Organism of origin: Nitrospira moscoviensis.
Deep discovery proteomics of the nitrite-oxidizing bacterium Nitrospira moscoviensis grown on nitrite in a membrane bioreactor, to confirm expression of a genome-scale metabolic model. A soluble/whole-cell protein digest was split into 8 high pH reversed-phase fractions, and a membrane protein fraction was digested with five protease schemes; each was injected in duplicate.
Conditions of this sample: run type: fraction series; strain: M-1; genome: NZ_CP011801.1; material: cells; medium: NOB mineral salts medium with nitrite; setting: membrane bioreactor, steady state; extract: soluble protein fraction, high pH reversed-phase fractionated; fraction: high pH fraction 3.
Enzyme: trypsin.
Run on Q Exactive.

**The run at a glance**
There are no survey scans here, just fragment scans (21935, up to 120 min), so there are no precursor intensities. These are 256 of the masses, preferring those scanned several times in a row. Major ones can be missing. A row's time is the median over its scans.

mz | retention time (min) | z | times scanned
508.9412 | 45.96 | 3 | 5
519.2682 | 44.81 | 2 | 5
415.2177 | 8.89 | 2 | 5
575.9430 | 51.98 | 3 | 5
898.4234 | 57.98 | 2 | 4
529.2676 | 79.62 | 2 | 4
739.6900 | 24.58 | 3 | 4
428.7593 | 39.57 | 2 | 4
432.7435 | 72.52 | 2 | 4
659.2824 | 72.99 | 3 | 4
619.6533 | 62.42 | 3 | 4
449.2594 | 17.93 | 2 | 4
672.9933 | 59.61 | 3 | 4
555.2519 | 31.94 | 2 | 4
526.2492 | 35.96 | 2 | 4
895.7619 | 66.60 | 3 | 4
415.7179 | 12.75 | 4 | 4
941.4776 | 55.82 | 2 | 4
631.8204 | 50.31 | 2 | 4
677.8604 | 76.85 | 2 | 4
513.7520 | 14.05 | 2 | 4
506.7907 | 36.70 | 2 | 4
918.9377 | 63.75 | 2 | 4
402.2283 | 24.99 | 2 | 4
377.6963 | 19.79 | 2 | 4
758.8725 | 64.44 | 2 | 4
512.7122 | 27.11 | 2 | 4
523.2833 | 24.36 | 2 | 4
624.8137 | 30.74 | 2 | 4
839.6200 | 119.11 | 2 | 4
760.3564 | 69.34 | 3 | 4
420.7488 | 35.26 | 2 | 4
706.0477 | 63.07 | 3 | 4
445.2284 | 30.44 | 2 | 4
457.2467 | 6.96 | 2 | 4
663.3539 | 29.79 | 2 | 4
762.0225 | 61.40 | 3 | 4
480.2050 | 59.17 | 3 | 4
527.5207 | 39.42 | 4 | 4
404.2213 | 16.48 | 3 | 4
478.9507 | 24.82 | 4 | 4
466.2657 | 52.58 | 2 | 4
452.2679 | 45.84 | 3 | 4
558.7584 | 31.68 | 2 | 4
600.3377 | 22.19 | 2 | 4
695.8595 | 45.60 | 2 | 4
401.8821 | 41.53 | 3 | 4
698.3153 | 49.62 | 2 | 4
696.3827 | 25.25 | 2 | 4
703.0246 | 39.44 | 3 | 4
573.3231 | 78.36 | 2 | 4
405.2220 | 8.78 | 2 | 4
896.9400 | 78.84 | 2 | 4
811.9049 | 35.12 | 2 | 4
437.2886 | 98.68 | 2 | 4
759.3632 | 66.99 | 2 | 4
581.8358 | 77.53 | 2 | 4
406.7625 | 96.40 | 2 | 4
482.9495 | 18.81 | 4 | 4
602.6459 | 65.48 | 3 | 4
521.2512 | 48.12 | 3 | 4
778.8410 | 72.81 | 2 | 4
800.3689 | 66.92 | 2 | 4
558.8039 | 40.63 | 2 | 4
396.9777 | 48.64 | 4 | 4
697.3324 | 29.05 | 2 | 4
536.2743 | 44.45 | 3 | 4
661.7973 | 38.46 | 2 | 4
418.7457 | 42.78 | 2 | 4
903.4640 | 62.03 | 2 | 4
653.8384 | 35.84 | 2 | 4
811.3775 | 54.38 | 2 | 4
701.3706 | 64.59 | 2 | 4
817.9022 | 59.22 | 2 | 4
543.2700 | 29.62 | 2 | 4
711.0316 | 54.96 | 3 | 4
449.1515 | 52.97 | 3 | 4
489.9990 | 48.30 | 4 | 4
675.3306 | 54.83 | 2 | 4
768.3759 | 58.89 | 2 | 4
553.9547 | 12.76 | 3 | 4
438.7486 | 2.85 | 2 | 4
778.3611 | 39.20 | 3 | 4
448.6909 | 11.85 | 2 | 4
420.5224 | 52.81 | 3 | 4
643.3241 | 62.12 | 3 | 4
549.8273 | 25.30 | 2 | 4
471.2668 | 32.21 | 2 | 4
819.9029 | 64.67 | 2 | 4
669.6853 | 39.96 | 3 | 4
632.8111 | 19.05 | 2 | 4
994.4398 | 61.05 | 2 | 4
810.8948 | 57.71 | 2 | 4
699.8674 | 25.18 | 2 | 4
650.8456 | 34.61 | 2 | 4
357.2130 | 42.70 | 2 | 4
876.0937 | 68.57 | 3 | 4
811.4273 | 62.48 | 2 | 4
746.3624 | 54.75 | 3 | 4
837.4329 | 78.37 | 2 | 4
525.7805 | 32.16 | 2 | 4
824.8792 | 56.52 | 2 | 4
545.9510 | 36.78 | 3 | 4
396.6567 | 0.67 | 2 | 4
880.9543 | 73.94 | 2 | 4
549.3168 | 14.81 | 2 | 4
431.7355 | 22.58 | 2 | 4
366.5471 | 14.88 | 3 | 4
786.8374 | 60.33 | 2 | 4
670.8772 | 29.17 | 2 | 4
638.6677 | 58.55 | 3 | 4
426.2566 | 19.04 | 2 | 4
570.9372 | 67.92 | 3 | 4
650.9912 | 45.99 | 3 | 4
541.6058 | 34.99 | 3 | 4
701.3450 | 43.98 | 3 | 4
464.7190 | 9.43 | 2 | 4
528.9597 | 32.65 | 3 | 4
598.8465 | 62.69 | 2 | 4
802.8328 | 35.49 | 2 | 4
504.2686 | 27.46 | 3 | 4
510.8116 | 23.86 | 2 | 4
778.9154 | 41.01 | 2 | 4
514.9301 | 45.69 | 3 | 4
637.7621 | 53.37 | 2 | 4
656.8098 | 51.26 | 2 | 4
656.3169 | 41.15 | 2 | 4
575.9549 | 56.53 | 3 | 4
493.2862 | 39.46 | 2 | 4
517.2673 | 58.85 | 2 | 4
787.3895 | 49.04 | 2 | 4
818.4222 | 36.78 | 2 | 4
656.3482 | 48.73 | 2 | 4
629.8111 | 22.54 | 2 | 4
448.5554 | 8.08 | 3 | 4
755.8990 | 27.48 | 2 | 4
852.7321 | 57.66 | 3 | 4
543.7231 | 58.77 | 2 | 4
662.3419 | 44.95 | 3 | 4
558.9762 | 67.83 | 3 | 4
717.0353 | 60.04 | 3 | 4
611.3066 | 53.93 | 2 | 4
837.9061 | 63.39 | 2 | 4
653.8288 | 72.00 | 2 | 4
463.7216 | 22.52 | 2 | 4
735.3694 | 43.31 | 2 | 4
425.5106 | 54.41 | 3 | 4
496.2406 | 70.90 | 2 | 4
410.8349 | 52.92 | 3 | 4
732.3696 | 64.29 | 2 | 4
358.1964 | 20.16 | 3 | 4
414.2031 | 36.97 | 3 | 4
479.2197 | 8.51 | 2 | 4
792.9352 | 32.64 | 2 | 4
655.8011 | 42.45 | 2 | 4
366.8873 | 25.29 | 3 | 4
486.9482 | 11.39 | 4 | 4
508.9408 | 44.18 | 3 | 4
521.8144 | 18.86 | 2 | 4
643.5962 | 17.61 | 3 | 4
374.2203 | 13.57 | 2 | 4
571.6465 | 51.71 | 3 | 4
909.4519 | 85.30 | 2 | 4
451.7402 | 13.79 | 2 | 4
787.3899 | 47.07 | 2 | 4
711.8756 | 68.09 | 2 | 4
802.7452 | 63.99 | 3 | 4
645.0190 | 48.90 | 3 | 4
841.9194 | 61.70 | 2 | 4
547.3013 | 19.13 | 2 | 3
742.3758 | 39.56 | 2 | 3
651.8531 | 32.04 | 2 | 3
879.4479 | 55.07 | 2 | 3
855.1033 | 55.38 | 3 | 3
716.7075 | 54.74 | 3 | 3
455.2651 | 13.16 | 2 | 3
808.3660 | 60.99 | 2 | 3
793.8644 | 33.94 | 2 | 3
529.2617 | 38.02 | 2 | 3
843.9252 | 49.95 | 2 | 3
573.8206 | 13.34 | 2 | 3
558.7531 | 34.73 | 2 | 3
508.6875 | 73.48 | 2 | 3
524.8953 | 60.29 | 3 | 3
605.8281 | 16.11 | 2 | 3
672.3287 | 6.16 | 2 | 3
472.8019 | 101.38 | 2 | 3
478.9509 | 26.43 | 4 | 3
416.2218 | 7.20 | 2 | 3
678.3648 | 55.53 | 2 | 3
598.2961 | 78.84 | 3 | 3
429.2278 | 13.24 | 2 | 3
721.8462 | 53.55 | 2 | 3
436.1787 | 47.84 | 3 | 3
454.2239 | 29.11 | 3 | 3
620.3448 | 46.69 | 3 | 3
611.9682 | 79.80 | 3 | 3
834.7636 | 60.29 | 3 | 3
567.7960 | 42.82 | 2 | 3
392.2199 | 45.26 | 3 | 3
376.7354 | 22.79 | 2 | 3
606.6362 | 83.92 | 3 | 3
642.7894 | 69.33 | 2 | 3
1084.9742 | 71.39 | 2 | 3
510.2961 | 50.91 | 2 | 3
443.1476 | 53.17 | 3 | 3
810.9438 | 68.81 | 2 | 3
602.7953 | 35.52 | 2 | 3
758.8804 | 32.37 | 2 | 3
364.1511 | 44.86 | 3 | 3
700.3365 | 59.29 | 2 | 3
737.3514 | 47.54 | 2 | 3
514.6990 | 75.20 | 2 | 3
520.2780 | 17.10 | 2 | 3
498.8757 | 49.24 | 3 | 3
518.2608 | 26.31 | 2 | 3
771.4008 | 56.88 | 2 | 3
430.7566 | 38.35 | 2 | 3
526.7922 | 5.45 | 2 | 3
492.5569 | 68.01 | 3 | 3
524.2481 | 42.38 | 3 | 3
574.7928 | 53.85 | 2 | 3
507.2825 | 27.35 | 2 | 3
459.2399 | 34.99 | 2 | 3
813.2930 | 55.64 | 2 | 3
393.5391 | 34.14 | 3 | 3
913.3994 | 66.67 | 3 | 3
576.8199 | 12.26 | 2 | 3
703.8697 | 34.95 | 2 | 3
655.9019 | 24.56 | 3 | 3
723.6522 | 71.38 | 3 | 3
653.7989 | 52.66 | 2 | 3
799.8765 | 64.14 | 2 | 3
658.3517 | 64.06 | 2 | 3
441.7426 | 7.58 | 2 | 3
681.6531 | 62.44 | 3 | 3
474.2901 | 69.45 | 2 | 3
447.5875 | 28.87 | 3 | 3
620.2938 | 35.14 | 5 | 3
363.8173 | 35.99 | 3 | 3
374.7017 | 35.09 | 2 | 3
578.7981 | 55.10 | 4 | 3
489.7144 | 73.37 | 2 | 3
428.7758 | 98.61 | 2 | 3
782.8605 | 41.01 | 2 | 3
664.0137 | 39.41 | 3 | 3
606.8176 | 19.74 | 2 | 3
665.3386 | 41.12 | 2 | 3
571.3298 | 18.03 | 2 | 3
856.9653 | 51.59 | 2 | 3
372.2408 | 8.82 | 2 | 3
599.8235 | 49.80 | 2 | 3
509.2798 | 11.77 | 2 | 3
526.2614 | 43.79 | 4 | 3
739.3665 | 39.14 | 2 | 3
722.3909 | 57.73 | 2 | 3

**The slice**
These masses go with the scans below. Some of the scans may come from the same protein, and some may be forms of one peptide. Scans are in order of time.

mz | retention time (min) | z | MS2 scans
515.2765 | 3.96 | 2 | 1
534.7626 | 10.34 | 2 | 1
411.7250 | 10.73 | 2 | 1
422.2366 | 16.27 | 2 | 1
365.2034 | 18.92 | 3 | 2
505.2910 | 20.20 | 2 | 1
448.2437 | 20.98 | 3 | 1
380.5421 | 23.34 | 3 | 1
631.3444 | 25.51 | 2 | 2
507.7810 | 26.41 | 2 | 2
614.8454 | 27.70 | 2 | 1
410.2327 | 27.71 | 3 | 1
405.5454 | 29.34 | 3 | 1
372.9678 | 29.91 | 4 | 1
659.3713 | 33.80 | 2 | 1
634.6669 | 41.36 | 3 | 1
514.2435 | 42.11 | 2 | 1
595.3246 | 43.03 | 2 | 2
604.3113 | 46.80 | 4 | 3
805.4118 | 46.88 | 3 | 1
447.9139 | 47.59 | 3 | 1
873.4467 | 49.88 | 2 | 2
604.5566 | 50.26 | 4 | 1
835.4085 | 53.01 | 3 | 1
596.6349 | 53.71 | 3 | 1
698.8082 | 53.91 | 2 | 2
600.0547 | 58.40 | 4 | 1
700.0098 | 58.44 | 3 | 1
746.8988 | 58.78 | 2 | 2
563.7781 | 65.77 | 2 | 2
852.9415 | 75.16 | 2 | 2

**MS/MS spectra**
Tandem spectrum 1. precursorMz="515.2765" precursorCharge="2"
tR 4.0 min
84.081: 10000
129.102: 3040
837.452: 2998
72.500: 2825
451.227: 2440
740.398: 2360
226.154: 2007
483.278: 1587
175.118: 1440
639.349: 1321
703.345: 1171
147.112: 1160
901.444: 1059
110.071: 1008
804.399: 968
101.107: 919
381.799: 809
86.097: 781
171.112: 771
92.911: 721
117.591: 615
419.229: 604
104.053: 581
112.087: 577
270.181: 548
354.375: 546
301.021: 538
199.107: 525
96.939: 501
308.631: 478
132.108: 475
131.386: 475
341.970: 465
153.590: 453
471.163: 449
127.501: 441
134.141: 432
Ranking: {"KPTGPM[Oxidation]AGVR": "highly likely, 90%"}
Interpreted peaks: 84.081 -> immonium K-NH3, 837.452 -> y_9-CH4SO, 451.227 -> y_9^2, 740.398 -> y_8-CH4SO, 226.154 -> b_2, 483.278 -> precursor-CH4SO^2, 175.118 -> y_1, 639.349 -> y_7-CH4SO, 703.345 -> y_7, 901.444 -> y_9, 804.399 -> y_8, 101.107 -> a_1, 419.229 -> y_9-CH4SO^2, 104.053 -> immonium M, 112.087 -> immonium R-NH3

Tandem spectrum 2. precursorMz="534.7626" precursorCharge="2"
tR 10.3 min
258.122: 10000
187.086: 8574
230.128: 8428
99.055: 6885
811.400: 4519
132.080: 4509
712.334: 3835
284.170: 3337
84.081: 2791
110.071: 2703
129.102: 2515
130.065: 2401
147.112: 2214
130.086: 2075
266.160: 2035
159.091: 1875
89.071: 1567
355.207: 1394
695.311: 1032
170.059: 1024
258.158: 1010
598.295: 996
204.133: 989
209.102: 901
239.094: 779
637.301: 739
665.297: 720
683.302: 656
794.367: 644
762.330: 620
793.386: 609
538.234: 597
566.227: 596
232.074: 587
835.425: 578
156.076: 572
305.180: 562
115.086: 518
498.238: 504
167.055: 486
Ranking: {"AWVNNEAHK": "almost certain, 99%"}
Interpreted peaks: 258.122 -> b_2, 230.128 -> a_2, 811.400 -> y_7, 712.334 -> y_6, 284.170 -> y_2, 84.081 -> immonium K-NH3, 110.071 -> immonium H, 129.102 -> y_1-H2O, 147.112 -> y_1, 130.086 -> y_1-NH3, 266.160 -> y_2-H2O, 159.091 -> immonium W, 355.207 -> y_3, 695.311 -> y_6-NH3, 598.295 -> y_5, 209.102 -> AH internal, 793.386 -> y_7-H2O

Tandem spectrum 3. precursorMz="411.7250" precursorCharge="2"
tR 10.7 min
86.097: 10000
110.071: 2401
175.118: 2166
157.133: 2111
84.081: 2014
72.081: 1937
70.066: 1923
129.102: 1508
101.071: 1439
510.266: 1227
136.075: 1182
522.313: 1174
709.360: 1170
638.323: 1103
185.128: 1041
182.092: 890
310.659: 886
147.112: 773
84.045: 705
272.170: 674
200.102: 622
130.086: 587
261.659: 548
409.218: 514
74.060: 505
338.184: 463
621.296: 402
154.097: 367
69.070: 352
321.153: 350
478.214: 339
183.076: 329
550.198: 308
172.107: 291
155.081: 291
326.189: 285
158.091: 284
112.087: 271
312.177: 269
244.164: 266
Ranking: {"IAQTAYR": "almost certain, 99%"}
Interpreted peaks: 86.097 -> immonium L/I, 175.118 -> y_1, 157.133 -> a_2, 101.071 -> immonium Q, 510.266 -> y_4, 136.075 -> immonium Y, 709.360 -> y_6, 638.323 -> y_5, 185.128 -> b_2, 310.659 -> y_5-H2O^2, 84.045 -> immonium Q-NH3, 200.102 -> AQ internal, 409.218 -> y_3, 74.060 -> immonium T, 338.184 -> y_2, 621.296 -> y_5-NH3, 321.153 -> y_2-NH3, 172.107 -> AQ-CO internal, 158.091 -> y_1-NH3, 112.087 -> immonium R-NH3

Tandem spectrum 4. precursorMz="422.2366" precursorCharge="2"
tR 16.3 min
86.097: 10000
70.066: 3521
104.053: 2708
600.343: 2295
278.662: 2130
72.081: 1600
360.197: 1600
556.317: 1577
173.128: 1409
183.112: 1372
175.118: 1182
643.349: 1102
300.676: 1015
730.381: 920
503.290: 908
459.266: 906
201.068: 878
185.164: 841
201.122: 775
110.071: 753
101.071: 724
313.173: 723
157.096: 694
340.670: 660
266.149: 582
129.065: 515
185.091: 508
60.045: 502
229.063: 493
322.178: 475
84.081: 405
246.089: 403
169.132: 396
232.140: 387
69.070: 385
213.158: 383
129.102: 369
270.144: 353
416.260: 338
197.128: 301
Ranking: {"ISSPVQGR": "almost certain, 99%"}
Interpreted peaks: 86.097 -> immonium L/I, 70.066 -> immonium P, 278.662 -> y_5^2, 72.081 -> immonium V, 360.197 -> y_3, 556.317 -> y_5, 173.128 -> a_2, 183.112 -> b_2-H2O, 175.118 -> y_1, 643.349 -> y_6, 730.381 -> y_7, 459.266 -> y_4, 201.122 -> b_2, 101.071 -> immonium Q, 313.173 -> y_6-H2O^2, 157.096 -> SP-CO internal, 185.091 -> SP internal, 60.045 -> immonium S, 322.178 -> y_6^2, 169.132 -> PV-CO internal, 232.140 -> y_2, 270.144 -> b_3-H2O, 197.128 -> PV internal

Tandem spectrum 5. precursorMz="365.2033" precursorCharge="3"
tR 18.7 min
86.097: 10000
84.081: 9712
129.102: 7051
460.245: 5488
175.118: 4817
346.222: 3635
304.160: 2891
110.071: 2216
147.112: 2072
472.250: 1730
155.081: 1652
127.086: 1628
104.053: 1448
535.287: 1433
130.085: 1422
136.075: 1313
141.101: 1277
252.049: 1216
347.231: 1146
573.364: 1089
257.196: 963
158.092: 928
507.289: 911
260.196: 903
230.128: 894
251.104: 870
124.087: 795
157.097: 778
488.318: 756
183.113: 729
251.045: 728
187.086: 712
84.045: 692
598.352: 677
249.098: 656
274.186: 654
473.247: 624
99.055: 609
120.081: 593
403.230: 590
Ranking: {"KVSYGVGVER": "almost certain, 99%"}
Interpreted peaks: 84.081 -> immonium K-NH3, 460.245 -> y_4, 175.118 -> y_1, 304.160 -> y_2, 535.287 -> b_5, 136.075 -> immonium Y, 158.092 -> y_1-NH3, 507.289 -> a_5, 84.045 -> immonium E-H2O, 403.230 -> y_3

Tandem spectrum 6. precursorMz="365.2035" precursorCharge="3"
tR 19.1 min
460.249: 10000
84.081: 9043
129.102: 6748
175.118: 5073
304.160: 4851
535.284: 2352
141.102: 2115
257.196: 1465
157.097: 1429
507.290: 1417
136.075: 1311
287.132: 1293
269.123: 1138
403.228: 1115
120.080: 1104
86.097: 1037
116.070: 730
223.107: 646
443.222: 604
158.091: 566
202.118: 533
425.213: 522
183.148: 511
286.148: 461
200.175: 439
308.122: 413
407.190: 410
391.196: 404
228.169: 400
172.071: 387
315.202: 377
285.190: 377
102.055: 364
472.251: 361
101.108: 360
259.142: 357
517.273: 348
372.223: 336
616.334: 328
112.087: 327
The same precursor as scan 5 and at about the same time. Recurring here: that scan's b_5, y_1, y_2, y_3 and y_4.
Ranking: {"KVSYGVGVER": "almost certain, 99%"}
Interpreted peaks: 460.249 -> y_4, 84.081 -> immonium K-NH3, 129.102 -> GV-CO internal, 175.118 -> y_1, 304.160 -> y_2, 535.284 -> b_5, 157.097 -> GV internal, 507.290 -> a_5, 136.075 -> immonium Y, 287.132 -> y_2-NH3, 403.228 -> y_3, 443.222 -> y_4-NH3, 158.091 -> y_1-NH3, 202.118 -> y_3^2, 286.148 -> y_2-H2O, 200.175 -> a_2, 308.122 -> SYG internal, 407.190 -> VSYG internal, 228.169 -> b_2, 315.202 -> b_3, 102.055 -> immonium E, 101.108 -> a_1, 259.142 -> b_5-H2O^2, 517.273 -> b_5-H2O, 616.334 -> y_6, 112.087 -> immonium R-NH3

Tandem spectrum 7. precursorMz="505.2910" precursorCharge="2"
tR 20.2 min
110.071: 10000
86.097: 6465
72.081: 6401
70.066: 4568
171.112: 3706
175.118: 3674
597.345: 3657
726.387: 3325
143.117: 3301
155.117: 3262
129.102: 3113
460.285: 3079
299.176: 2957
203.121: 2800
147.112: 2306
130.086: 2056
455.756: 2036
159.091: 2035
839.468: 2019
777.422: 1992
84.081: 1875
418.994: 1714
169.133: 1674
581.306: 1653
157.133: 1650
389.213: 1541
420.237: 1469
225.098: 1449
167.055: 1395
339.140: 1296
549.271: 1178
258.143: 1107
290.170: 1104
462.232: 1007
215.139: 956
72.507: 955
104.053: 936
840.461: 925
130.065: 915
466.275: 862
Ranking: {"VALEHTIAR": "almost certain, 99%"}
Interpreted peaks: 110.071 -> immonium H, 86.097 -> immonium L/I, 72.081 -> immonium V, 171.112 -> b_2, 175.118 -> y_1, 597.345 -> y_5, 726.387 -> y_6, 143.117 -> a_2, 460.285 -> y_4, 299.176 -> y_5^2, 455.756 -> y_8^2, 839.468 -> y_7, 420.237 -> y_7^2, 290.170 -> y_5-H2O^2, 215.139 -> TI internal

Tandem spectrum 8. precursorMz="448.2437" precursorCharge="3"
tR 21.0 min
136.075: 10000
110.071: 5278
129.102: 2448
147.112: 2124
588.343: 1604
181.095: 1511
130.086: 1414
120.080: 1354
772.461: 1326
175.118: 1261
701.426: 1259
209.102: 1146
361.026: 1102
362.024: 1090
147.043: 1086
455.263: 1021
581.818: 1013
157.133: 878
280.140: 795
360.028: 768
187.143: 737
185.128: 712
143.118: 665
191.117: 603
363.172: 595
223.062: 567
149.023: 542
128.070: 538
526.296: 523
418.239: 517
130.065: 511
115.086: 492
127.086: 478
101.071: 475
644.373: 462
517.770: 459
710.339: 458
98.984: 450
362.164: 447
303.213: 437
Ranking: {"YQAAHALGIDRK": "almost certain, 99%"}
Interpreted peaks: 136.075 -> immonium Y, 110.071 -> immonium H, 129.102 -> y_1-H2O, 147.112 -> y_1, 588.343 -> y_5, 130.086 -> y_1-NH3, 772.461 -> y_7, 701.426 -> y_6, 209.102 -> AH internal, 455.263 -> y_8^2, 581.818 -> y_11-NH3^2, 157.133 -> AL-CO internal, 280.140 -> AAH internal, 185.128 -> AL internal, 526.296 -> y_10^2, 418.239 -> y_3, 101.071 -> immonium Q, 303.213 -> y_2

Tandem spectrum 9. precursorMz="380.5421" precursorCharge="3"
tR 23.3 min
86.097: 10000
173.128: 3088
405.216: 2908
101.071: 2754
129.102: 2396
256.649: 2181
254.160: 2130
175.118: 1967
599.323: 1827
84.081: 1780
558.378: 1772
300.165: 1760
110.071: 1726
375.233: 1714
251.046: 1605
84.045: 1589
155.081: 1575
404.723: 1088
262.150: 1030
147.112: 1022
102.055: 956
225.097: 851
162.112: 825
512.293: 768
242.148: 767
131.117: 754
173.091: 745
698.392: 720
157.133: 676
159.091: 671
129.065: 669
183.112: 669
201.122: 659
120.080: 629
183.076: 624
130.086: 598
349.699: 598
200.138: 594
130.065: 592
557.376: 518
Ranking: {"EALQVSHLSR": "almost certain, 99%"}
Interpreted peaks: 86.097 -> immonium L/I, 173.128 -> LS-CO internal, 405.216 -> y_7-NH3^2, 101.071 -> immonium Q, 256.649 -> y_4^2, 175.118 -> y_1, 599.323 -> y_5, 300.165 -> y_5^2, 110.071 -> immonium H, 375.233 -> y_3, 84.045 -> immonium E-H2O, 404.723 -> y_7-H2O^2, 262.150 -> y_2, 102.055 -> a_1, 225.097 -> SH internal, 512.293 -> y_4, 242.148 -> LQ internal, 173.091 -> a_2, 698.392 -> y_6, 183.112 -> LS-H2O internal, 201.122 -> LS internal, 183.076 -> b_2-H2O, 349.699 -> y_6^2

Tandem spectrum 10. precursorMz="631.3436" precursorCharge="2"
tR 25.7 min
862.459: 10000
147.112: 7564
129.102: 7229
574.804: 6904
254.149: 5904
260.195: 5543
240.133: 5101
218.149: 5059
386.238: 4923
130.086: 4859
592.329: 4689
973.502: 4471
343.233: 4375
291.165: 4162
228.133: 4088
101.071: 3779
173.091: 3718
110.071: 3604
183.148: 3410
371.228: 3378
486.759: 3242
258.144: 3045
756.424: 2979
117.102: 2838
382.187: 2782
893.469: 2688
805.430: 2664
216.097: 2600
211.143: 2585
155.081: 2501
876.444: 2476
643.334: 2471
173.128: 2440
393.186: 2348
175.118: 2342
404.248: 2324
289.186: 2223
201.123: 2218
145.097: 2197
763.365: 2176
Ranking: {"LPSAHLEQPAAK": "almost certain, 98%"}
Interpreted peaks: 147.112 -> y_1, 129.102 -> y_1-H2O, 574.804 -> y_11^2, 240.133 -> PAA internal, 218.149 -> y_2, 386.238 -> y_4, 130.086 -> y_1-NH3, 973.502 -> b_9, 101.071 -> immonium Q, 110.071 -> immonium H, 183.148 -> a_2, 756.424 -> y_7, 893.469 -> y_8, 211.143 -> b_2, 876.444 -> b_8, 643.334 -> y_6, 393.186 -> PSAH internal, 289.186 -> y_3, 201.123 -> y_2-NH3
Apparently also in the isolation window: ATVQGGGVTSLGSK, charge 2, m/z 631.34; its peaks: 173.091 -> b_2, 291.165 -> y_3, 404.248 -> y_4, 592.329 -> y_6, 862.459 -> y_10

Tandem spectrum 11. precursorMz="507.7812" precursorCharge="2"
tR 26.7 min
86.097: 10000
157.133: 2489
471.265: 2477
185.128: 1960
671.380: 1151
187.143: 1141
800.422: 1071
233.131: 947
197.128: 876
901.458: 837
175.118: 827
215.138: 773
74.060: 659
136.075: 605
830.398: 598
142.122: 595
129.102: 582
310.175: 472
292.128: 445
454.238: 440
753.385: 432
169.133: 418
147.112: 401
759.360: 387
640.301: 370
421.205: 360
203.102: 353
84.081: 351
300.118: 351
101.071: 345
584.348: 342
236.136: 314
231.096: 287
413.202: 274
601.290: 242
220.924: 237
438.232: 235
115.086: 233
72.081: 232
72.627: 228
Ranking: {"ITESLPAQR": "almost certain, 99%"}
Interpreted peaks: 86.097 -> immonium L/I, 471.265 -> y_4, 671.380 -> y_6, 187.143 -> a_2, 800.422 -> y_7, 197.128 -> b_2-H2O, 175.118 -> y_1, 215.138 -> b_2, 74.060 -> immonium T, 454.238 -> y_4-NH3, 203.102 -> TE-CO internal, 101.071 -> immonium Q, 584.348 -> y_5, 236.136 -> y_4^2, 231.096 -> TE internal, 413.202 -> b_4-H2O

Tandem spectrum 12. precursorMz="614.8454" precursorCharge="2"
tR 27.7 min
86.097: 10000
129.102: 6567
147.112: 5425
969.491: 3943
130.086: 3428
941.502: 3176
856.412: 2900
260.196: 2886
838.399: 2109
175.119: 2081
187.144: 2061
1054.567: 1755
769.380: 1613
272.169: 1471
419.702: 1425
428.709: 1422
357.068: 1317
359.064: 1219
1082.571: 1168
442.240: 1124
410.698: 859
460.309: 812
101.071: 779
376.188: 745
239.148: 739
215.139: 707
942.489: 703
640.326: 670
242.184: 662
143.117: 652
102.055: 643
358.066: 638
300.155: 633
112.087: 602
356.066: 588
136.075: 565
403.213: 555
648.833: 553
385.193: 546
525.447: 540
Ranking: {"VRGEPTESLLK": "almost certain, 99%"}
Interpreted peaks: 86.097 -> immonium L/I, 129.102 -> y_1-H2O, 147.112 -> y_1, 969.491 -> b_9, 130.086 -> y_1-NH3, 941.502 -> a_9, 856.412 -> b_8, 260.196 -> y_2, 838.399 -> b_8-H2O, 769.380 -> b_7, 419.702 -> b_8-H2O^2, 428.709 -> b_8^2, 1082.571 -> b_10, 442.240 -> b_4, 460.309 -> y_4, 376.188 -> b_7-H2O^2, 239.148 -> b_2-NH3, 242.184 -> y_2-H2O, 102.055 -> immonium E, 112.087 -> immonium R-NH3, 385.193 -> b_7^2

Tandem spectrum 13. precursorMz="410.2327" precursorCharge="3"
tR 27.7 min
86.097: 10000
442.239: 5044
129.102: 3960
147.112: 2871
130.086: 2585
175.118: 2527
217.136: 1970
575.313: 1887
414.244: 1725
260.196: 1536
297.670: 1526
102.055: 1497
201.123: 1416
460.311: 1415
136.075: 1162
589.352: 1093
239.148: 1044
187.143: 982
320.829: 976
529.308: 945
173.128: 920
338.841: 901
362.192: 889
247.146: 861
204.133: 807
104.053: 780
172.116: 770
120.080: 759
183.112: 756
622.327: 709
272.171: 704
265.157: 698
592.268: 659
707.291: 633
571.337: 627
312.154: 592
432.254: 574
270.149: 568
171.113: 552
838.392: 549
The same neutral mass as scan 12, in a different charge state and at about the same time. Recurring here: scan 12's b_4, y_1, y_2 and y_4.
Ranking: {"VRGEPTESLLK": "almost certain, 99%"}
Interpreted peaks: 86.097 -> immonium L/I, 442.239 -> b_4, 129.102 -> y_1-H2O, 147.112 -> y_1, 130.086 -> y_1-NH3, 414.244 -> a_4, 260.196 -> y_2, 102.055 -> immonium E, 201.123 -> SL internal, 460.311 -> y_4, 589.352 -> y_5, 239.148 -> b_2-NH3, 187.143 -> y_3^2, 173.128 -> SL-CO internal, 120.080 -> b_2-NH3^2, 183.112 -> SL-H2O internal, 622.327 -> b_6-H2O, 571.337 -> y_5-H2O, 270.149 -> b_5^2

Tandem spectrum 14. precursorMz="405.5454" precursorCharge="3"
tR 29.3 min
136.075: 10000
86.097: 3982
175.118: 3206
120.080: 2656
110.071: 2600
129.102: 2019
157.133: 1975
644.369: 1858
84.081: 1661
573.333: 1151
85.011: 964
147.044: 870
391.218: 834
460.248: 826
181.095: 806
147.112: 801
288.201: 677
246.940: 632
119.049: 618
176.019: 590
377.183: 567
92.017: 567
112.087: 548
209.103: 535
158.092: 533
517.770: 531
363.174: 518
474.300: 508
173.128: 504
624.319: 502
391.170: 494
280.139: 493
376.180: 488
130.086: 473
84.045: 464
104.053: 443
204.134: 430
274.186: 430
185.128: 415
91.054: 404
Relative to scan 8, this peptide measures about 128.09 Da lighter. Moved by the same mass, divided by the ion's charge: scan 8's y_2 to 175.118 (y_1 here), y_5 to 460.248 (y_4 here), y_6 to 573.333 (y_5 here), y_7 to 644.369 (y_6 here), y_8^2 to 391.218 (y_7^2 here).
Ranking: {"YQAAHALGIDR": "almost certain, 99%"}
Interpreted peaks: 136.075 -> immonium Y, 86.097 -> immonium L/I, 175.118 -> y_1, 110.071 -> immonium H, 157.133 -> AL-CO internal, 644.369 -> y_6, 573.333 -> y_5, 391.218 -> y_7^2, 460.248 -> y_4, 112.087 -> immonium R-NH3, 209.103 -> AH internal, 158.092 -> y_1-NH3, 517.770 -> y_10-NH3^2, 280.139 -> AAH internal, 84.045 -> immonium Q-NH3, 185.128 -> AL internal

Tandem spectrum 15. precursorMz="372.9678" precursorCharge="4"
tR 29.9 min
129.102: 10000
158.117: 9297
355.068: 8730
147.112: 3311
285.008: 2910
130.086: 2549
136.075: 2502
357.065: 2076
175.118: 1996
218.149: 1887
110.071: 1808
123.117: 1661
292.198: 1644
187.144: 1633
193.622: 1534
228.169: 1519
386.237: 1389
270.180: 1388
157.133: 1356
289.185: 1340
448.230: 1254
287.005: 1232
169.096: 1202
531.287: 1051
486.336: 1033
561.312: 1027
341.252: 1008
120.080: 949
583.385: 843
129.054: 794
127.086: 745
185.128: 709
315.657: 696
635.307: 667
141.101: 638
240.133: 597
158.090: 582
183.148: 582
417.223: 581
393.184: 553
Compared with scan 10, this peptide measures about 227.17 Da heavier. The peaks in common include scan 10's y_1, y_2, y_3 and y_4.
Ranking: {"VKLPSAHLEQPAAK": "highly likely, 90%"}
Interpreted peaks: 129.102 -> y_1-H2O, 147.112 -> y_1, 130.086 -> y_1-NH3, 218.149 -> y_2, 110.071 -> immonium H, 193.622 -> y_4^2, 228.169 -> b_2, 386.237 -> y_4, 289.185 -> y_3, 341.252 -> b_3, 635.307 -> PSAHLE internal, 240.133 -> PAA internal, 393.184 -> PSAH internal

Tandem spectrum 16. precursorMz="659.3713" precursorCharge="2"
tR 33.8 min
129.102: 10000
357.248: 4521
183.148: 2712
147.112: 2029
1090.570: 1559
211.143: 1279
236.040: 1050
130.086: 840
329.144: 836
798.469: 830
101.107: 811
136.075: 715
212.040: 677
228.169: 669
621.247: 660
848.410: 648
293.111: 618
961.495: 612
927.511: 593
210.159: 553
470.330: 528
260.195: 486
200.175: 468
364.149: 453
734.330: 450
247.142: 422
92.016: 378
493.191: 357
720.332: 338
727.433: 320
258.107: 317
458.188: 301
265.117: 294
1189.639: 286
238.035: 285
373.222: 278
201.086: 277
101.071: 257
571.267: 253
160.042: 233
Ranking: {"KVYEAEQIPIK": "almost certain, 99%"}
Interpreted peaks: 129.102 -> y_1-H2O, 357.248 -> y_3, 147.112 -> y_1, 1090.570 -> y_9, 211.143 -> b_2-NH3, 130.086 -> y_1-NH3, 329.144 -> AEQ internal, 798.469 -> y_7, 101.107 -> a_1, 136.075 -> immonium Y, 228.169 -> b_2, 848.410 -> b_7, 293.111 -> YE internal, 961.495 -> b_8, 927.511 -> y_8, 210.159 -> b_2-H2O, 470.330 -> y_4, 260.195 -> y_2, 200.175 -> a_2, 364.149 -> YEA internal, 493.191 -> YEAE internal, 727.433 -> y_6, 258.107 -> EQ internal, 458.188 -> EAEQ internal, 265.117 -> YE-CO internal, 1189.639 -> y_10, 373.222 -> b_3-H2O, 201.086 -> EA internal, 101.071 -> immonium Q

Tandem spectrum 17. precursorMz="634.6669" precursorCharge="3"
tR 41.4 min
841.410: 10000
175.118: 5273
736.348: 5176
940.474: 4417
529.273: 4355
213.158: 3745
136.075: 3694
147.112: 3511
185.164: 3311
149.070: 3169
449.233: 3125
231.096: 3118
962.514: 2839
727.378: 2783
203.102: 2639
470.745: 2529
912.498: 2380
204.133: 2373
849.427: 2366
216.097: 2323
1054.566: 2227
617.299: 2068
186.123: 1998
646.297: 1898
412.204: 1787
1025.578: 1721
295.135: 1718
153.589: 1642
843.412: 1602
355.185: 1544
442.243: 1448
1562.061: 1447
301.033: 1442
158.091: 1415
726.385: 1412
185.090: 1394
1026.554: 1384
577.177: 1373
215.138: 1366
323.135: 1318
Ranking: {"RVADSPTNVLITGESGTGK": "almost certain, 99%"}
Interpreted peaks: 841.410 -> b_8, 736.348 -> y_8, 940.474 -> b_9, 529.273 -> b_5, 213.158 -> VL internal, 147.112 -> y_1, 185.164 -> VL-CO internal, 449.233 -> y_5, 962.514 -> y_10, 727.378 -> b_7, 470.745 -> b_9^2, 204.133 -> y_2, 849.427 -> y_9, 216.097 -> TN internal, 617.299 -> y_7-H2O, 186.123 -> y_2-H2O, 412.204 -> b_8-H2O^2, 355.185 -> b_7-H2O^2, 442.243 -> b_4, 185.090 -> SP internal, 215.138 -> IT internal

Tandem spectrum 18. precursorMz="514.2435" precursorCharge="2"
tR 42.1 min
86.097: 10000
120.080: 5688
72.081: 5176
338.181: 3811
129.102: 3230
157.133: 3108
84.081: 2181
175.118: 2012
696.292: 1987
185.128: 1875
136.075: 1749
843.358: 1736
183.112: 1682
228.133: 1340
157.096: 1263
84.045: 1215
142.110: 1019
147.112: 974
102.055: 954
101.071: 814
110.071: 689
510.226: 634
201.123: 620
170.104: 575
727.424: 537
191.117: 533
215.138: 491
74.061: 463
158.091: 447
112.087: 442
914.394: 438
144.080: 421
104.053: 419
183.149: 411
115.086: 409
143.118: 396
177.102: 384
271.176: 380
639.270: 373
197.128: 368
Ranking: {"LAFGEGDYR": "almost certain, 99%"}
Interpreted peaks: 86.097 -> immonium L/I, 120.080 -> immonium F, 338.181 -> y_2, 157.133 -> a_2, 175.118 -> y_1, 696.292 -> y_6, 185.128 -> b_2, 136.075 -> immonium Y, 843.358 -> y_7, 84.045 -> immonium E-H2O, 102.055 -> immonium E, 510.226 -> y_4, 158.091 -> y_1-NH3, 112.087 -> immonium R-NH3, 914.394 -> y_8, 639.270 -> y_5

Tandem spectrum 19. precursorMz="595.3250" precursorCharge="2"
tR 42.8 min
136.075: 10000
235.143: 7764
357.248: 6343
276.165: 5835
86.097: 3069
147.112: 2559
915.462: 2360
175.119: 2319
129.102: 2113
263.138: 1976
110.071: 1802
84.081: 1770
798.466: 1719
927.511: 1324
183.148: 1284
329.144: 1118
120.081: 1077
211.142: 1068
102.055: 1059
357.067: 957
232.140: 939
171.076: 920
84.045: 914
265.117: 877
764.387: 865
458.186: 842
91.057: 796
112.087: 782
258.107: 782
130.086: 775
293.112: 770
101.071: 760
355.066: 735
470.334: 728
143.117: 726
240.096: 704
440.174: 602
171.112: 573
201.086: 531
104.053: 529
Relative to scan 16, this peptide measures about 128.09 Da lighter. The peaks in common include scan 16's y_1, y_3, y_4, y_7 and y_8.
Ranking: {"VYEAEQIPIK": "almost certain, 99%"}
Interpreted peaks: 136.075 -> immonium Y, 235.143 -> a_2, 357.248 -> y_3, 86.097 -> immonium L/I, 147.112 -> y_1, 129.102 -> y_1-H2O, 263.138 -> b_2, 84.081 -> immonium K-NH3, 798.466 -> y_7, 927.511 -> y_8, 183.148 -> IP-CO internal, 329.144 -> AEQ internal, 211.142 -> IP internal, 102.055 -> immonium E, 84.045 -> immonium E-H2O, 265.117 -> YE-CO internal, 458.186 -> EAEQ internal, 258.107 -> EQ internal, 130.086 -> y_1-NH3, 293.112 -> YE internal, 101.071 -> immonium Q, 470.334 -> y_4, 240.096 -> EQ-H2O internal, 201.086 -> EA internal

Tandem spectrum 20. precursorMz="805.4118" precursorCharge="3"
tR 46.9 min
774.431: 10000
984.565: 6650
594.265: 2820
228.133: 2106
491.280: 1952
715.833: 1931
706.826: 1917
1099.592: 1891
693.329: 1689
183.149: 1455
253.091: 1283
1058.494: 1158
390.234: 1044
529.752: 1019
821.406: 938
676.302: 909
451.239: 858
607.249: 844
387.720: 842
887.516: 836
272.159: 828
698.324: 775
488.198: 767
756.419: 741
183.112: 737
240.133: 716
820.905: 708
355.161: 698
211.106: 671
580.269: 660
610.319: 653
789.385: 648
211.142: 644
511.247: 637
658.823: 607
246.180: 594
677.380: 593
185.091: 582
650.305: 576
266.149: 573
Ranking: {"LNNHDVLHDEKDPLPSVTGSVK": "almost certain, 99%"}
Interpreted peaks: 774.431 -> y_8, 984.565 -> y_10, 594.265 -> b_5, 228.133 -> b_2, 491.280 -> y_5, 715.833 -> b_12^2, 706.826 -> b_12-H2O^2, 1099.592 -> y_11, 693.329 -> b_6, 183.149 -> PL-CO internal, 253.091 -> HD internal, 1058.494 -> b_9, 390.234 -> y_4, 529.752 -> b_9^2, 821.406 -> b_14^2 M+1, 676.302 -> b_6-NH3, 387.720 -> y_8^2, 887.516 -> y_9, 488.198 -> DEKD internal, 756.419 -> y_8-H2O, 820.905 -> b_14^2, 211.106 -> b_2-NH3, 789.385 -> b_7-NH3, 211.142 -> PL internal, 246.180 -> y_2, 677.380 -> y_7, 185.091 -> PS internal

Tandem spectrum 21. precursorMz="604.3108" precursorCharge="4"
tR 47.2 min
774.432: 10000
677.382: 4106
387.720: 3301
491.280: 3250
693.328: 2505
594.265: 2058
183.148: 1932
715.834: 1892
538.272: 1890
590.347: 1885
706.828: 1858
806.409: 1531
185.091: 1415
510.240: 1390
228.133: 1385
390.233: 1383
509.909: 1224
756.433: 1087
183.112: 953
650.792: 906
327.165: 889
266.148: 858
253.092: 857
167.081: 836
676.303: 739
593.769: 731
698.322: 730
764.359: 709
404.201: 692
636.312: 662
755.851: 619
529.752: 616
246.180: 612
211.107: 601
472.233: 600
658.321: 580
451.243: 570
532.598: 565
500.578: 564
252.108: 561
Same neutral mass as scan 20, in a different charge state and at about the same time. Shared peaks include that scan's b_9^2, b_12^2, y_2, y_4, y_5, y_7, y_8 and y_8^2.
Ranking: {"LNNHDVLHDEKDPLPSVTGSVK": "almost certain, 99%"}
Interpreted peaks: 774.432 -> y_8, 677.382 -> y_7, 387.720 -> y_8^2, 491.280 -> y_5, 693.328 -> b_6, 594.265 -> b_5, 715.834 -> b_12^2, 590.347 -> y_6, 706.828 -> b_12-H2O^2, 806.409 -> b_7, 185.091 -> PS internal, 510.240 -> b_13^3 M+1, 228.133 -> b_2, 390.233 -> y_4, 509.909 -> b_13^3, 253.092 -> HD internal, 167.081 -> PS-H2O internal, 676.303 -> b_6-NH3, 764.359 -> b_13^2, 755.851 -> b_13-NH3^2, 529.752 -> b_9^2, 246.180 -> y_2, 211.107 -> b_2-NH3, 472.233 -> b_8^2, 658.321 -> b_11^2, 252.108 -> NH internal

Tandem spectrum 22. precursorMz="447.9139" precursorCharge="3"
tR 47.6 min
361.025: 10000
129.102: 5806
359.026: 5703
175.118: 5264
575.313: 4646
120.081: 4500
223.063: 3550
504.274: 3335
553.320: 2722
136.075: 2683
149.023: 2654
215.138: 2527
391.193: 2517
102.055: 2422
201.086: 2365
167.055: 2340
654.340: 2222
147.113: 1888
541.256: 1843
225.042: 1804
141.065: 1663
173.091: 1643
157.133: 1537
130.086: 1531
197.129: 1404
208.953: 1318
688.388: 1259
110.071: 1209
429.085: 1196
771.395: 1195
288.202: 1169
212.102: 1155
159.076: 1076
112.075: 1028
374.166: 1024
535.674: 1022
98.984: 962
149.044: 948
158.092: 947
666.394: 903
Ranking: {"KDEPALLALSER": "almost certain, 99%"}
Interpreted peaks: 175.118 -> y_1, 575.313 -> y_5, 504.274 -> y_4, 391.193 -> y_3, 102.055 -> immonium E, 654.340 -> b_6, 541.256 -> b_5, 688.388 -> y_6, 374.166 -> y_3-NH3, 158.092 -> y_1-NH3

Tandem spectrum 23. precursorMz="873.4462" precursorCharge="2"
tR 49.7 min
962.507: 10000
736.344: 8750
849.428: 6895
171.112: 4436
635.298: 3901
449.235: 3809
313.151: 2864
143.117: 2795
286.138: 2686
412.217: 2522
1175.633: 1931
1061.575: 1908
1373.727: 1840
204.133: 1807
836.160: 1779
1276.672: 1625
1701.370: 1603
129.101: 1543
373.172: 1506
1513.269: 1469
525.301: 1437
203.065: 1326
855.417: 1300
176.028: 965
Relative to scan 17, this peptide measures about 156.10 Da lighter. The peaks in common include scan 17's y_2, y_5, y_8, y_9 and y_10. Moved by the same mass: that scan's b_4 to 286.138 (b_3 here), b_5 to 373.172 (b_4 here).
Ranking: {"VADSPTNVLITGESGTGK": "almost certain, 99%"}
Interpreted peaks: 962.507 -> y_10, 736.344 -> y_8, 849.428 -> y_9, 171.112 -> b_2, 635.298 -> y_7, 449.235 -> y_5, 313.151 -> PTN internal, 143.117 -> a_2, 286.138 -> b_3, 412.217 -> PTNV internal, 1175.633 -> y_12, 1061.575 -> y_11, 1373.727 -> y_14, 204.133 -> y_2, 1276.672 -> y_13, 129.101 -> y_1-H2O, 373.172 -> b_4, 525.301 -> PTNVL internal, 203.065 -> DS internal

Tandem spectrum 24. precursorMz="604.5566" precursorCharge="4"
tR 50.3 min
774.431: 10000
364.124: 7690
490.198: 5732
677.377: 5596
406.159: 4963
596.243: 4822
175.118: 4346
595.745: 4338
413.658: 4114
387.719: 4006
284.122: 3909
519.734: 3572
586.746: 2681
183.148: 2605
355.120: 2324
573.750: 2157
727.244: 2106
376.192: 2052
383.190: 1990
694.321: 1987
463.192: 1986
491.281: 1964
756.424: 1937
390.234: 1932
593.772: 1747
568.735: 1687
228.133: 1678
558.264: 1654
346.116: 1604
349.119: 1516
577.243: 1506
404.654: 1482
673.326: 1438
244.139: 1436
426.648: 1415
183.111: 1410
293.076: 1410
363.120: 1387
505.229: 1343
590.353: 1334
Compared with scan 21, the neutral mass is about 0.98 Da heavier. Shared peaks include scan 21's b_2, y_4, y_5, y_6, y_7, y_8 and y_8^2. Shifted by that mass: scan 21's b_6 to 694.321.
Ranking: {"LNN[Deamidated]HDVLHDEKDPLPSVTGSVK": "about even, 60%", "LN[Deamidated]NHDVLHDEKDPLPSVTGSVK": "less likely, 20%"}
Positional isomers that this scan does not fully resolve.
Interpreted peaks (top candidate): 774.431 -> y_8, 677.377 -> y_7, 387.719 -> y_8^2, 694.321 -> b_6, 463.192 -> b_4-NH3, 491.281 -> y_5, 756.424 -> y_8-H2O, 390.234 -> y_4, 228.133 -> b_2, 577.243 -> b_5-H2O, 590.353 -> y_6

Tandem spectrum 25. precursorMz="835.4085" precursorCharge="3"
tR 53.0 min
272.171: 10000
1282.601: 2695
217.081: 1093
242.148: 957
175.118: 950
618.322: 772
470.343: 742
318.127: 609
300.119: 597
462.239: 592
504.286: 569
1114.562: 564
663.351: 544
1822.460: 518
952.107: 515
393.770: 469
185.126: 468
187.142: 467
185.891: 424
Ranking: unidentified

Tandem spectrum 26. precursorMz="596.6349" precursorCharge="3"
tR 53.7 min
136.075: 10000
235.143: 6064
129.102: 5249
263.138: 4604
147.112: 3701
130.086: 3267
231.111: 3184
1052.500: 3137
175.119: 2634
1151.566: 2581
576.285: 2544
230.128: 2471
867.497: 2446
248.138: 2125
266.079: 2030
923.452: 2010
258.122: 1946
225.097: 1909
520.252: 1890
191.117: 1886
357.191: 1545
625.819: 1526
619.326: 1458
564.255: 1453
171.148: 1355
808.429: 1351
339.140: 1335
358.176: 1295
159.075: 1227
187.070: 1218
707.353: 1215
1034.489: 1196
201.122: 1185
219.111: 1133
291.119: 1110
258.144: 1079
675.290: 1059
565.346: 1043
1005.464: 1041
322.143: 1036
Ranking: {"QFVYVVEDQDRYVK": "almost certain, 99%"}
Interpreted peaks: 136.075 -> immonium Y, 235.143 -> VY-CO internal, 129.102 -> y_1-H2O, 263.138 -> VY internal, 147.112 -> y_1, 130.086 -> y_1-NH3, 1052.500 -> y_8, 1151.566 -> y_9, 576.285 -> y_9^2, 248.138 -> a_2, 923.452 -> y_7, 258.122 -> b_2-H2O, 520.252 -> b_4-H2O, 357.191 -> b_3-H2O, 625.819 -> y_10^2, 619.326 -> b_5-H2O, 808.429 -> y_6, 358.176 -> b_3-NH3, 707.353 -> y_11^2, 1034.489 -> y_8-H2O, 565.346 -> y_4

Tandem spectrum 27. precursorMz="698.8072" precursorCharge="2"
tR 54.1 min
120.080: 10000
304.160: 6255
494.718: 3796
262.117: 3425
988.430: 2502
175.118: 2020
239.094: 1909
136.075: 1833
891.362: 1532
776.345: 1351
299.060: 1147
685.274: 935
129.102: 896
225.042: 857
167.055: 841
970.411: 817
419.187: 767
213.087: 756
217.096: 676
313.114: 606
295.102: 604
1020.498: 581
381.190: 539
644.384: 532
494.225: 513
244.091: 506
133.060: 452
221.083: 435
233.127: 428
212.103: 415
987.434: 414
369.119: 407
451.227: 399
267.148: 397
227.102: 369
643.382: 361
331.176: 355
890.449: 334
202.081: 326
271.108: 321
Ranking: no peptide assigned

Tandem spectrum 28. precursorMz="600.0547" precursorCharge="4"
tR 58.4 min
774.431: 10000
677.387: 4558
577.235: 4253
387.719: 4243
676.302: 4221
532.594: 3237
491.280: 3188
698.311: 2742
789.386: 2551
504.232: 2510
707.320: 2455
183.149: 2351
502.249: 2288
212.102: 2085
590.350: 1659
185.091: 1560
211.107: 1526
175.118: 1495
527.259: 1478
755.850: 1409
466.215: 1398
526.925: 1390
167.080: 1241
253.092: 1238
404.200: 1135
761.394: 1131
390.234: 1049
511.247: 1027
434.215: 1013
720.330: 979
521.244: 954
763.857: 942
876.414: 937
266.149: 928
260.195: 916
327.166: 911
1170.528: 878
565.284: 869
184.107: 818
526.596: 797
Ranking: {"LN[Ammonia-loss]NHDVLHDEKDPLPSVTGSVK": "about even, 45%", "LNN[Ammonia-loss]HDVLHDEKDPLPSVTGSVK": "less likely, 25%"}
Positional isomers that this scan does not fully resolve.
Interpreted peaks (top candidate): 774.431 -> y_8, 677.387 -> y_7, 577.235 -> b_5, 387.719 -> y_8^2, 676.302 -> b_6, 491.280 -> y_5, 698.311 -> b_12-H2O^2, 789.386 -> b_7, 504.232 -> b_13^3, 707.320 -> b_12^2, 590.350 -> y_6, 185.091 -> PS internal, 211.107 -> b_2, 755.850 -> b_13^2, 167.080 -> PS-H2O internal, 253.092 -> HD internal, 761.394 -> a_7, 390.234 -> y_4, 521.244 -> b_9^2

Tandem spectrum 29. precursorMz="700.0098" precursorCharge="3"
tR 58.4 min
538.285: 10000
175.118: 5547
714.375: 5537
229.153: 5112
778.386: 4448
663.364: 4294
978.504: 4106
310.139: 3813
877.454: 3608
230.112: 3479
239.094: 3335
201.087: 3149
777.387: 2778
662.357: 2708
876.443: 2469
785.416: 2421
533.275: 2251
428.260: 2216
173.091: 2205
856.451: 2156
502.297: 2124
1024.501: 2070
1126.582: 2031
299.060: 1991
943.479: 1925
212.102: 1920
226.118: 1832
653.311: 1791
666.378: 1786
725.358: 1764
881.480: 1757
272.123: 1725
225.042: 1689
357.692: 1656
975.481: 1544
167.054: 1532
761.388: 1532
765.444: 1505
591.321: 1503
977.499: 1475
Ranking: {"KQNPEQIADMSAAPDVLDR": "highly likely, 90%"}
Interpreted peaks: 175.118 -> y_1, 714.375 -> y_6, 230.112 -> SAA internal, 785.416 -> y_7, 856.451 -> y_8, 502.297 -> y_4, 1024.501 -> b_9, 943.479 -> y_9, 212.102 -> SAA-H2O internal, 226.118 -> b_4-NH3^2, 725.358 -> b_6, 357.692 -> y_6^2

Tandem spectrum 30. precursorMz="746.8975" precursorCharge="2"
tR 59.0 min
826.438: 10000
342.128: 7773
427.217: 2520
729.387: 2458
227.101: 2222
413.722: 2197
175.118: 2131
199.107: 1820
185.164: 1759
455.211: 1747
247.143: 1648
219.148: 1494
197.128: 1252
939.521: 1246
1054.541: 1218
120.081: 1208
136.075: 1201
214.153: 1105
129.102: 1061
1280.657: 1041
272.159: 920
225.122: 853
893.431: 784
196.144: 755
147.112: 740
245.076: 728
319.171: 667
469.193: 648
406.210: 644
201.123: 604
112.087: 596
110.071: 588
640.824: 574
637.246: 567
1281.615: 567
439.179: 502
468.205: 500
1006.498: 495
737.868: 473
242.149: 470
Ranking: {"IVPEDLPPAIEGSR": "almost certain, 99%"}
Interpreted peaks: 826.438 -> y_8, 342.128 -> PED internal, 729.387 -> y_7, 413.722 -> y_8^2, 175.118 -> y_1, 185.164 -> a_2, 455.211 -> PEDL internal, 939.521 -> y_9, 1054.541 -> y_10, 319.171 -> y_3, 112.087 -> immonium R-NH3, 640.824 -> y_12^2

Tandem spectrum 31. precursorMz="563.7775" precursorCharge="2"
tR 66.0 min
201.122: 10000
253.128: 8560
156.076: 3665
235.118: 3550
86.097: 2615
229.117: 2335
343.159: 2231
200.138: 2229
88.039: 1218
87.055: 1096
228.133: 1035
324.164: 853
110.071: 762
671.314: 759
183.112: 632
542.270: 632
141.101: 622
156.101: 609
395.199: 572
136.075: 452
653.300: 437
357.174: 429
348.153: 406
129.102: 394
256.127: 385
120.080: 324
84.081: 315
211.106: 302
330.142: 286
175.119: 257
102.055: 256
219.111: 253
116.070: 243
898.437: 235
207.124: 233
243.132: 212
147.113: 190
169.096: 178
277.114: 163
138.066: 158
Ranking: {"DINIEFAAPH": "almost certain, 99%"}
Interpreted peaks: 201.122 -> a_2, 253.128 -> y_2, 156.076 -> y_1, 235.118 -> y_2-H2O, 86.097 -> immonium L/I, 229.117 -> b_2, 343.159 -> b_3, 200.138 -> IN-CO internal, 88.039 -> a_1, 87.055 -> immonium N, 228.133 -> IN internal, 324.164 -> y_3, 110.071 -> immonium H, 671.314 -> y_6, 542.270 -> y_5, 141.101 -> AP-CO internal, 395.199 -> y_4, 653.300 -> y_6-H2O, 357.174 -> NIE internal, 348.153 -> EFA internal, 120.080 -> immonium F, 211.106 -> b_2-H2O, 330.142 -> EFA-H2O internal, 102.055 -> immonium E, 219.111 -> FA internal, 898.437 -> y_8, 243.132 -> IE internal, 169.096 -> AP internal, 277.114 -> EF internal, 138.066 -> y_1-H2O

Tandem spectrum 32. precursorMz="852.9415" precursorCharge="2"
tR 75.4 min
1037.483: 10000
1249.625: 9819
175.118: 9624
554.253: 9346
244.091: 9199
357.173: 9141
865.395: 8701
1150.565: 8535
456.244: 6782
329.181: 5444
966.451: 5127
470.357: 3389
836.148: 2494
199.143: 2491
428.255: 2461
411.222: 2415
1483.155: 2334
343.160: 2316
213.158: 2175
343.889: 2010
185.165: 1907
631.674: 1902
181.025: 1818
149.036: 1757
Ranking: none found

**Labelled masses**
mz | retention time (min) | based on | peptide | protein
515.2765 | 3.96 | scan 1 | KPTGPM[Oxidation]AGVR | Uncharacterized protein (A0A0K2G791)
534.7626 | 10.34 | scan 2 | AWVNNEAHK | Putative Acriflavine resistance protein A (A0A0K2GCZ0)
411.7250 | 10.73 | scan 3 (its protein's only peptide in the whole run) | IAQTAYR | N-acetyltransferase, GNAT family (A0A0K2G6T5) (rests on one peptide)
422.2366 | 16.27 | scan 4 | ISSPVQGR | Putative Acriflavine resistance protein A (A0A0K2GCZ0)
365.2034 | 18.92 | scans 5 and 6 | KVSYGVGVER | rplS
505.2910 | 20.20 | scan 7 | VALEHTIAR | Metanogen output domain-containing protein (A0A0K2GDR8)
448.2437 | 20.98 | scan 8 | YQAAHALGIDRK | zraR
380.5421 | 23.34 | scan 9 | EALQVSHLSR | Metanogen output domain-containing protein (A0A0K2GDR8)
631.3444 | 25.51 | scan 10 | LPSAHLEQPAAK | fbaB
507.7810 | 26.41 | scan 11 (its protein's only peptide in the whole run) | ITESLPAQR | Chemotaxis methyl-accepting receptor HlyB-like 4HB MCP domain-containing protein (A0A0K2GJ58) (rests on one peptide)
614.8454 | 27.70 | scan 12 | VRGEPTESLLK | STAS/SEC14 domain-containing protein (A0A0K2GCJ1)
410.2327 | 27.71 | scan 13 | VRGEPTESLLK | STAS/SEC14 domain-containing protein (A0A0K2GCJ1)
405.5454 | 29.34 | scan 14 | YQAAHALGIDR | zraR
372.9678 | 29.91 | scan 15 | VKLPSAHLEQPAAK | fbaB
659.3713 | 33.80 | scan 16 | KVYEAEQIPIK | fbaB
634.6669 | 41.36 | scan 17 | RVADSPTNVLITGESGTGK | zraR
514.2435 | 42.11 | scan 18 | LAFGEGDYR | STAS/SEC14 domain-containing protein (A0A0K2GCJ1)
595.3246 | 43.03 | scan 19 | VYEAEQIPIK | fbaB
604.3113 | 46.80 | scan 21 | LNNHDVLHDEKDPLPSVTGSVK | fbaB
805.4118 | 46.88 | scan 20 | LNNHDVLHDEKDPLPSVTGSVK | fbaB
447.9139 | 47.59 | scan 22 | KDEPALLALSER | cbiG
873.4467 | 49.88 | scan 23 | VADSPTNVLITGESGTGK | zraR
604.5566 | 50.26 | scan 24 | LNN[Deamidated]HDVLHDEKDPLPSVTGSVK (site uncertain) | fbaB
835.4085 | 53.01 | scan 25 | no label | -
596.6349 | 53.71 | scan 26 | QFVYVVEDQDRYVK | Putative Acriflavine resistance protein A (A0A0K2GCZ0)
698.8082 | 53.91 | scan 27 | no label | -
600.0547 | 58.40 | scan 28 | LN[Ammonia-loss]NHDVLHDEKDPLPSVTGSVK (only a guess) | fbaB, if the peptide is right
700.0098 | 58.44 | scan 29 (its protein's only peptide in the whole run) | KQNPEQIADMSAAPDVLDR | Uncharacterized protein (A0A0K2G911) (rests on one peptide)
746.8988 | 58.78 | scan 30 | IVPEDLPPAIEGSR | zraR
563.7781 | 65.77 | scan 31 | DINIEFAAPH | Uncharacterized protein (A0A0K2G791)
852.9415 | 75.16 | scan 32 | no label | -

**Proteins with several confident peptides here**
- Scans 1 and 31: 2 peptides of Uncharacterized protein (NITMOv2_0369, A0A0K2G791). These scans cover residues 88-97 and 166-175 of its 175 residues.
- Scans 2, 4 and 26: 3 peptides of Putative Acriflavine resistance protein A (NITMOv2_2411, A0A0K2GCZ0). These scans cover residues 89-96, 296-304 and 338-351 of its 392 residues.
- Scans 7 and 9: 2 peptides of Metanogen output domain-containing protein (NITMOv2_2681, A0A0K2GDR8). These scans cover residues 66-75 and 143-151 of its 180 residues.
- Scans 8, 14, 17, 23 and 30: 5 peptides of Transcriptional regulatory protein ZraR (zraR, A0A0K2GHG5). These scans cover residues 164-182, 384-397 and 433-444 of its 459 residues.
- Scans 10, 15, 16, 19, 20, 21 and 24: 5 peptides of fructose-bisphosphate aldolase (fbaB, A0A0K2GFX6). These scans cover residues 103-124 and 205-229 of its 307 residues. Scan 28 may belong here too.
- Scans 12, 13 and 18: 2 peptides of STAS/SEC14 domain-containing protein (NITMOv2_1897, A0A0K2GCJ1). These scans cover residues 18-28 and 93-101 of its 119 residues.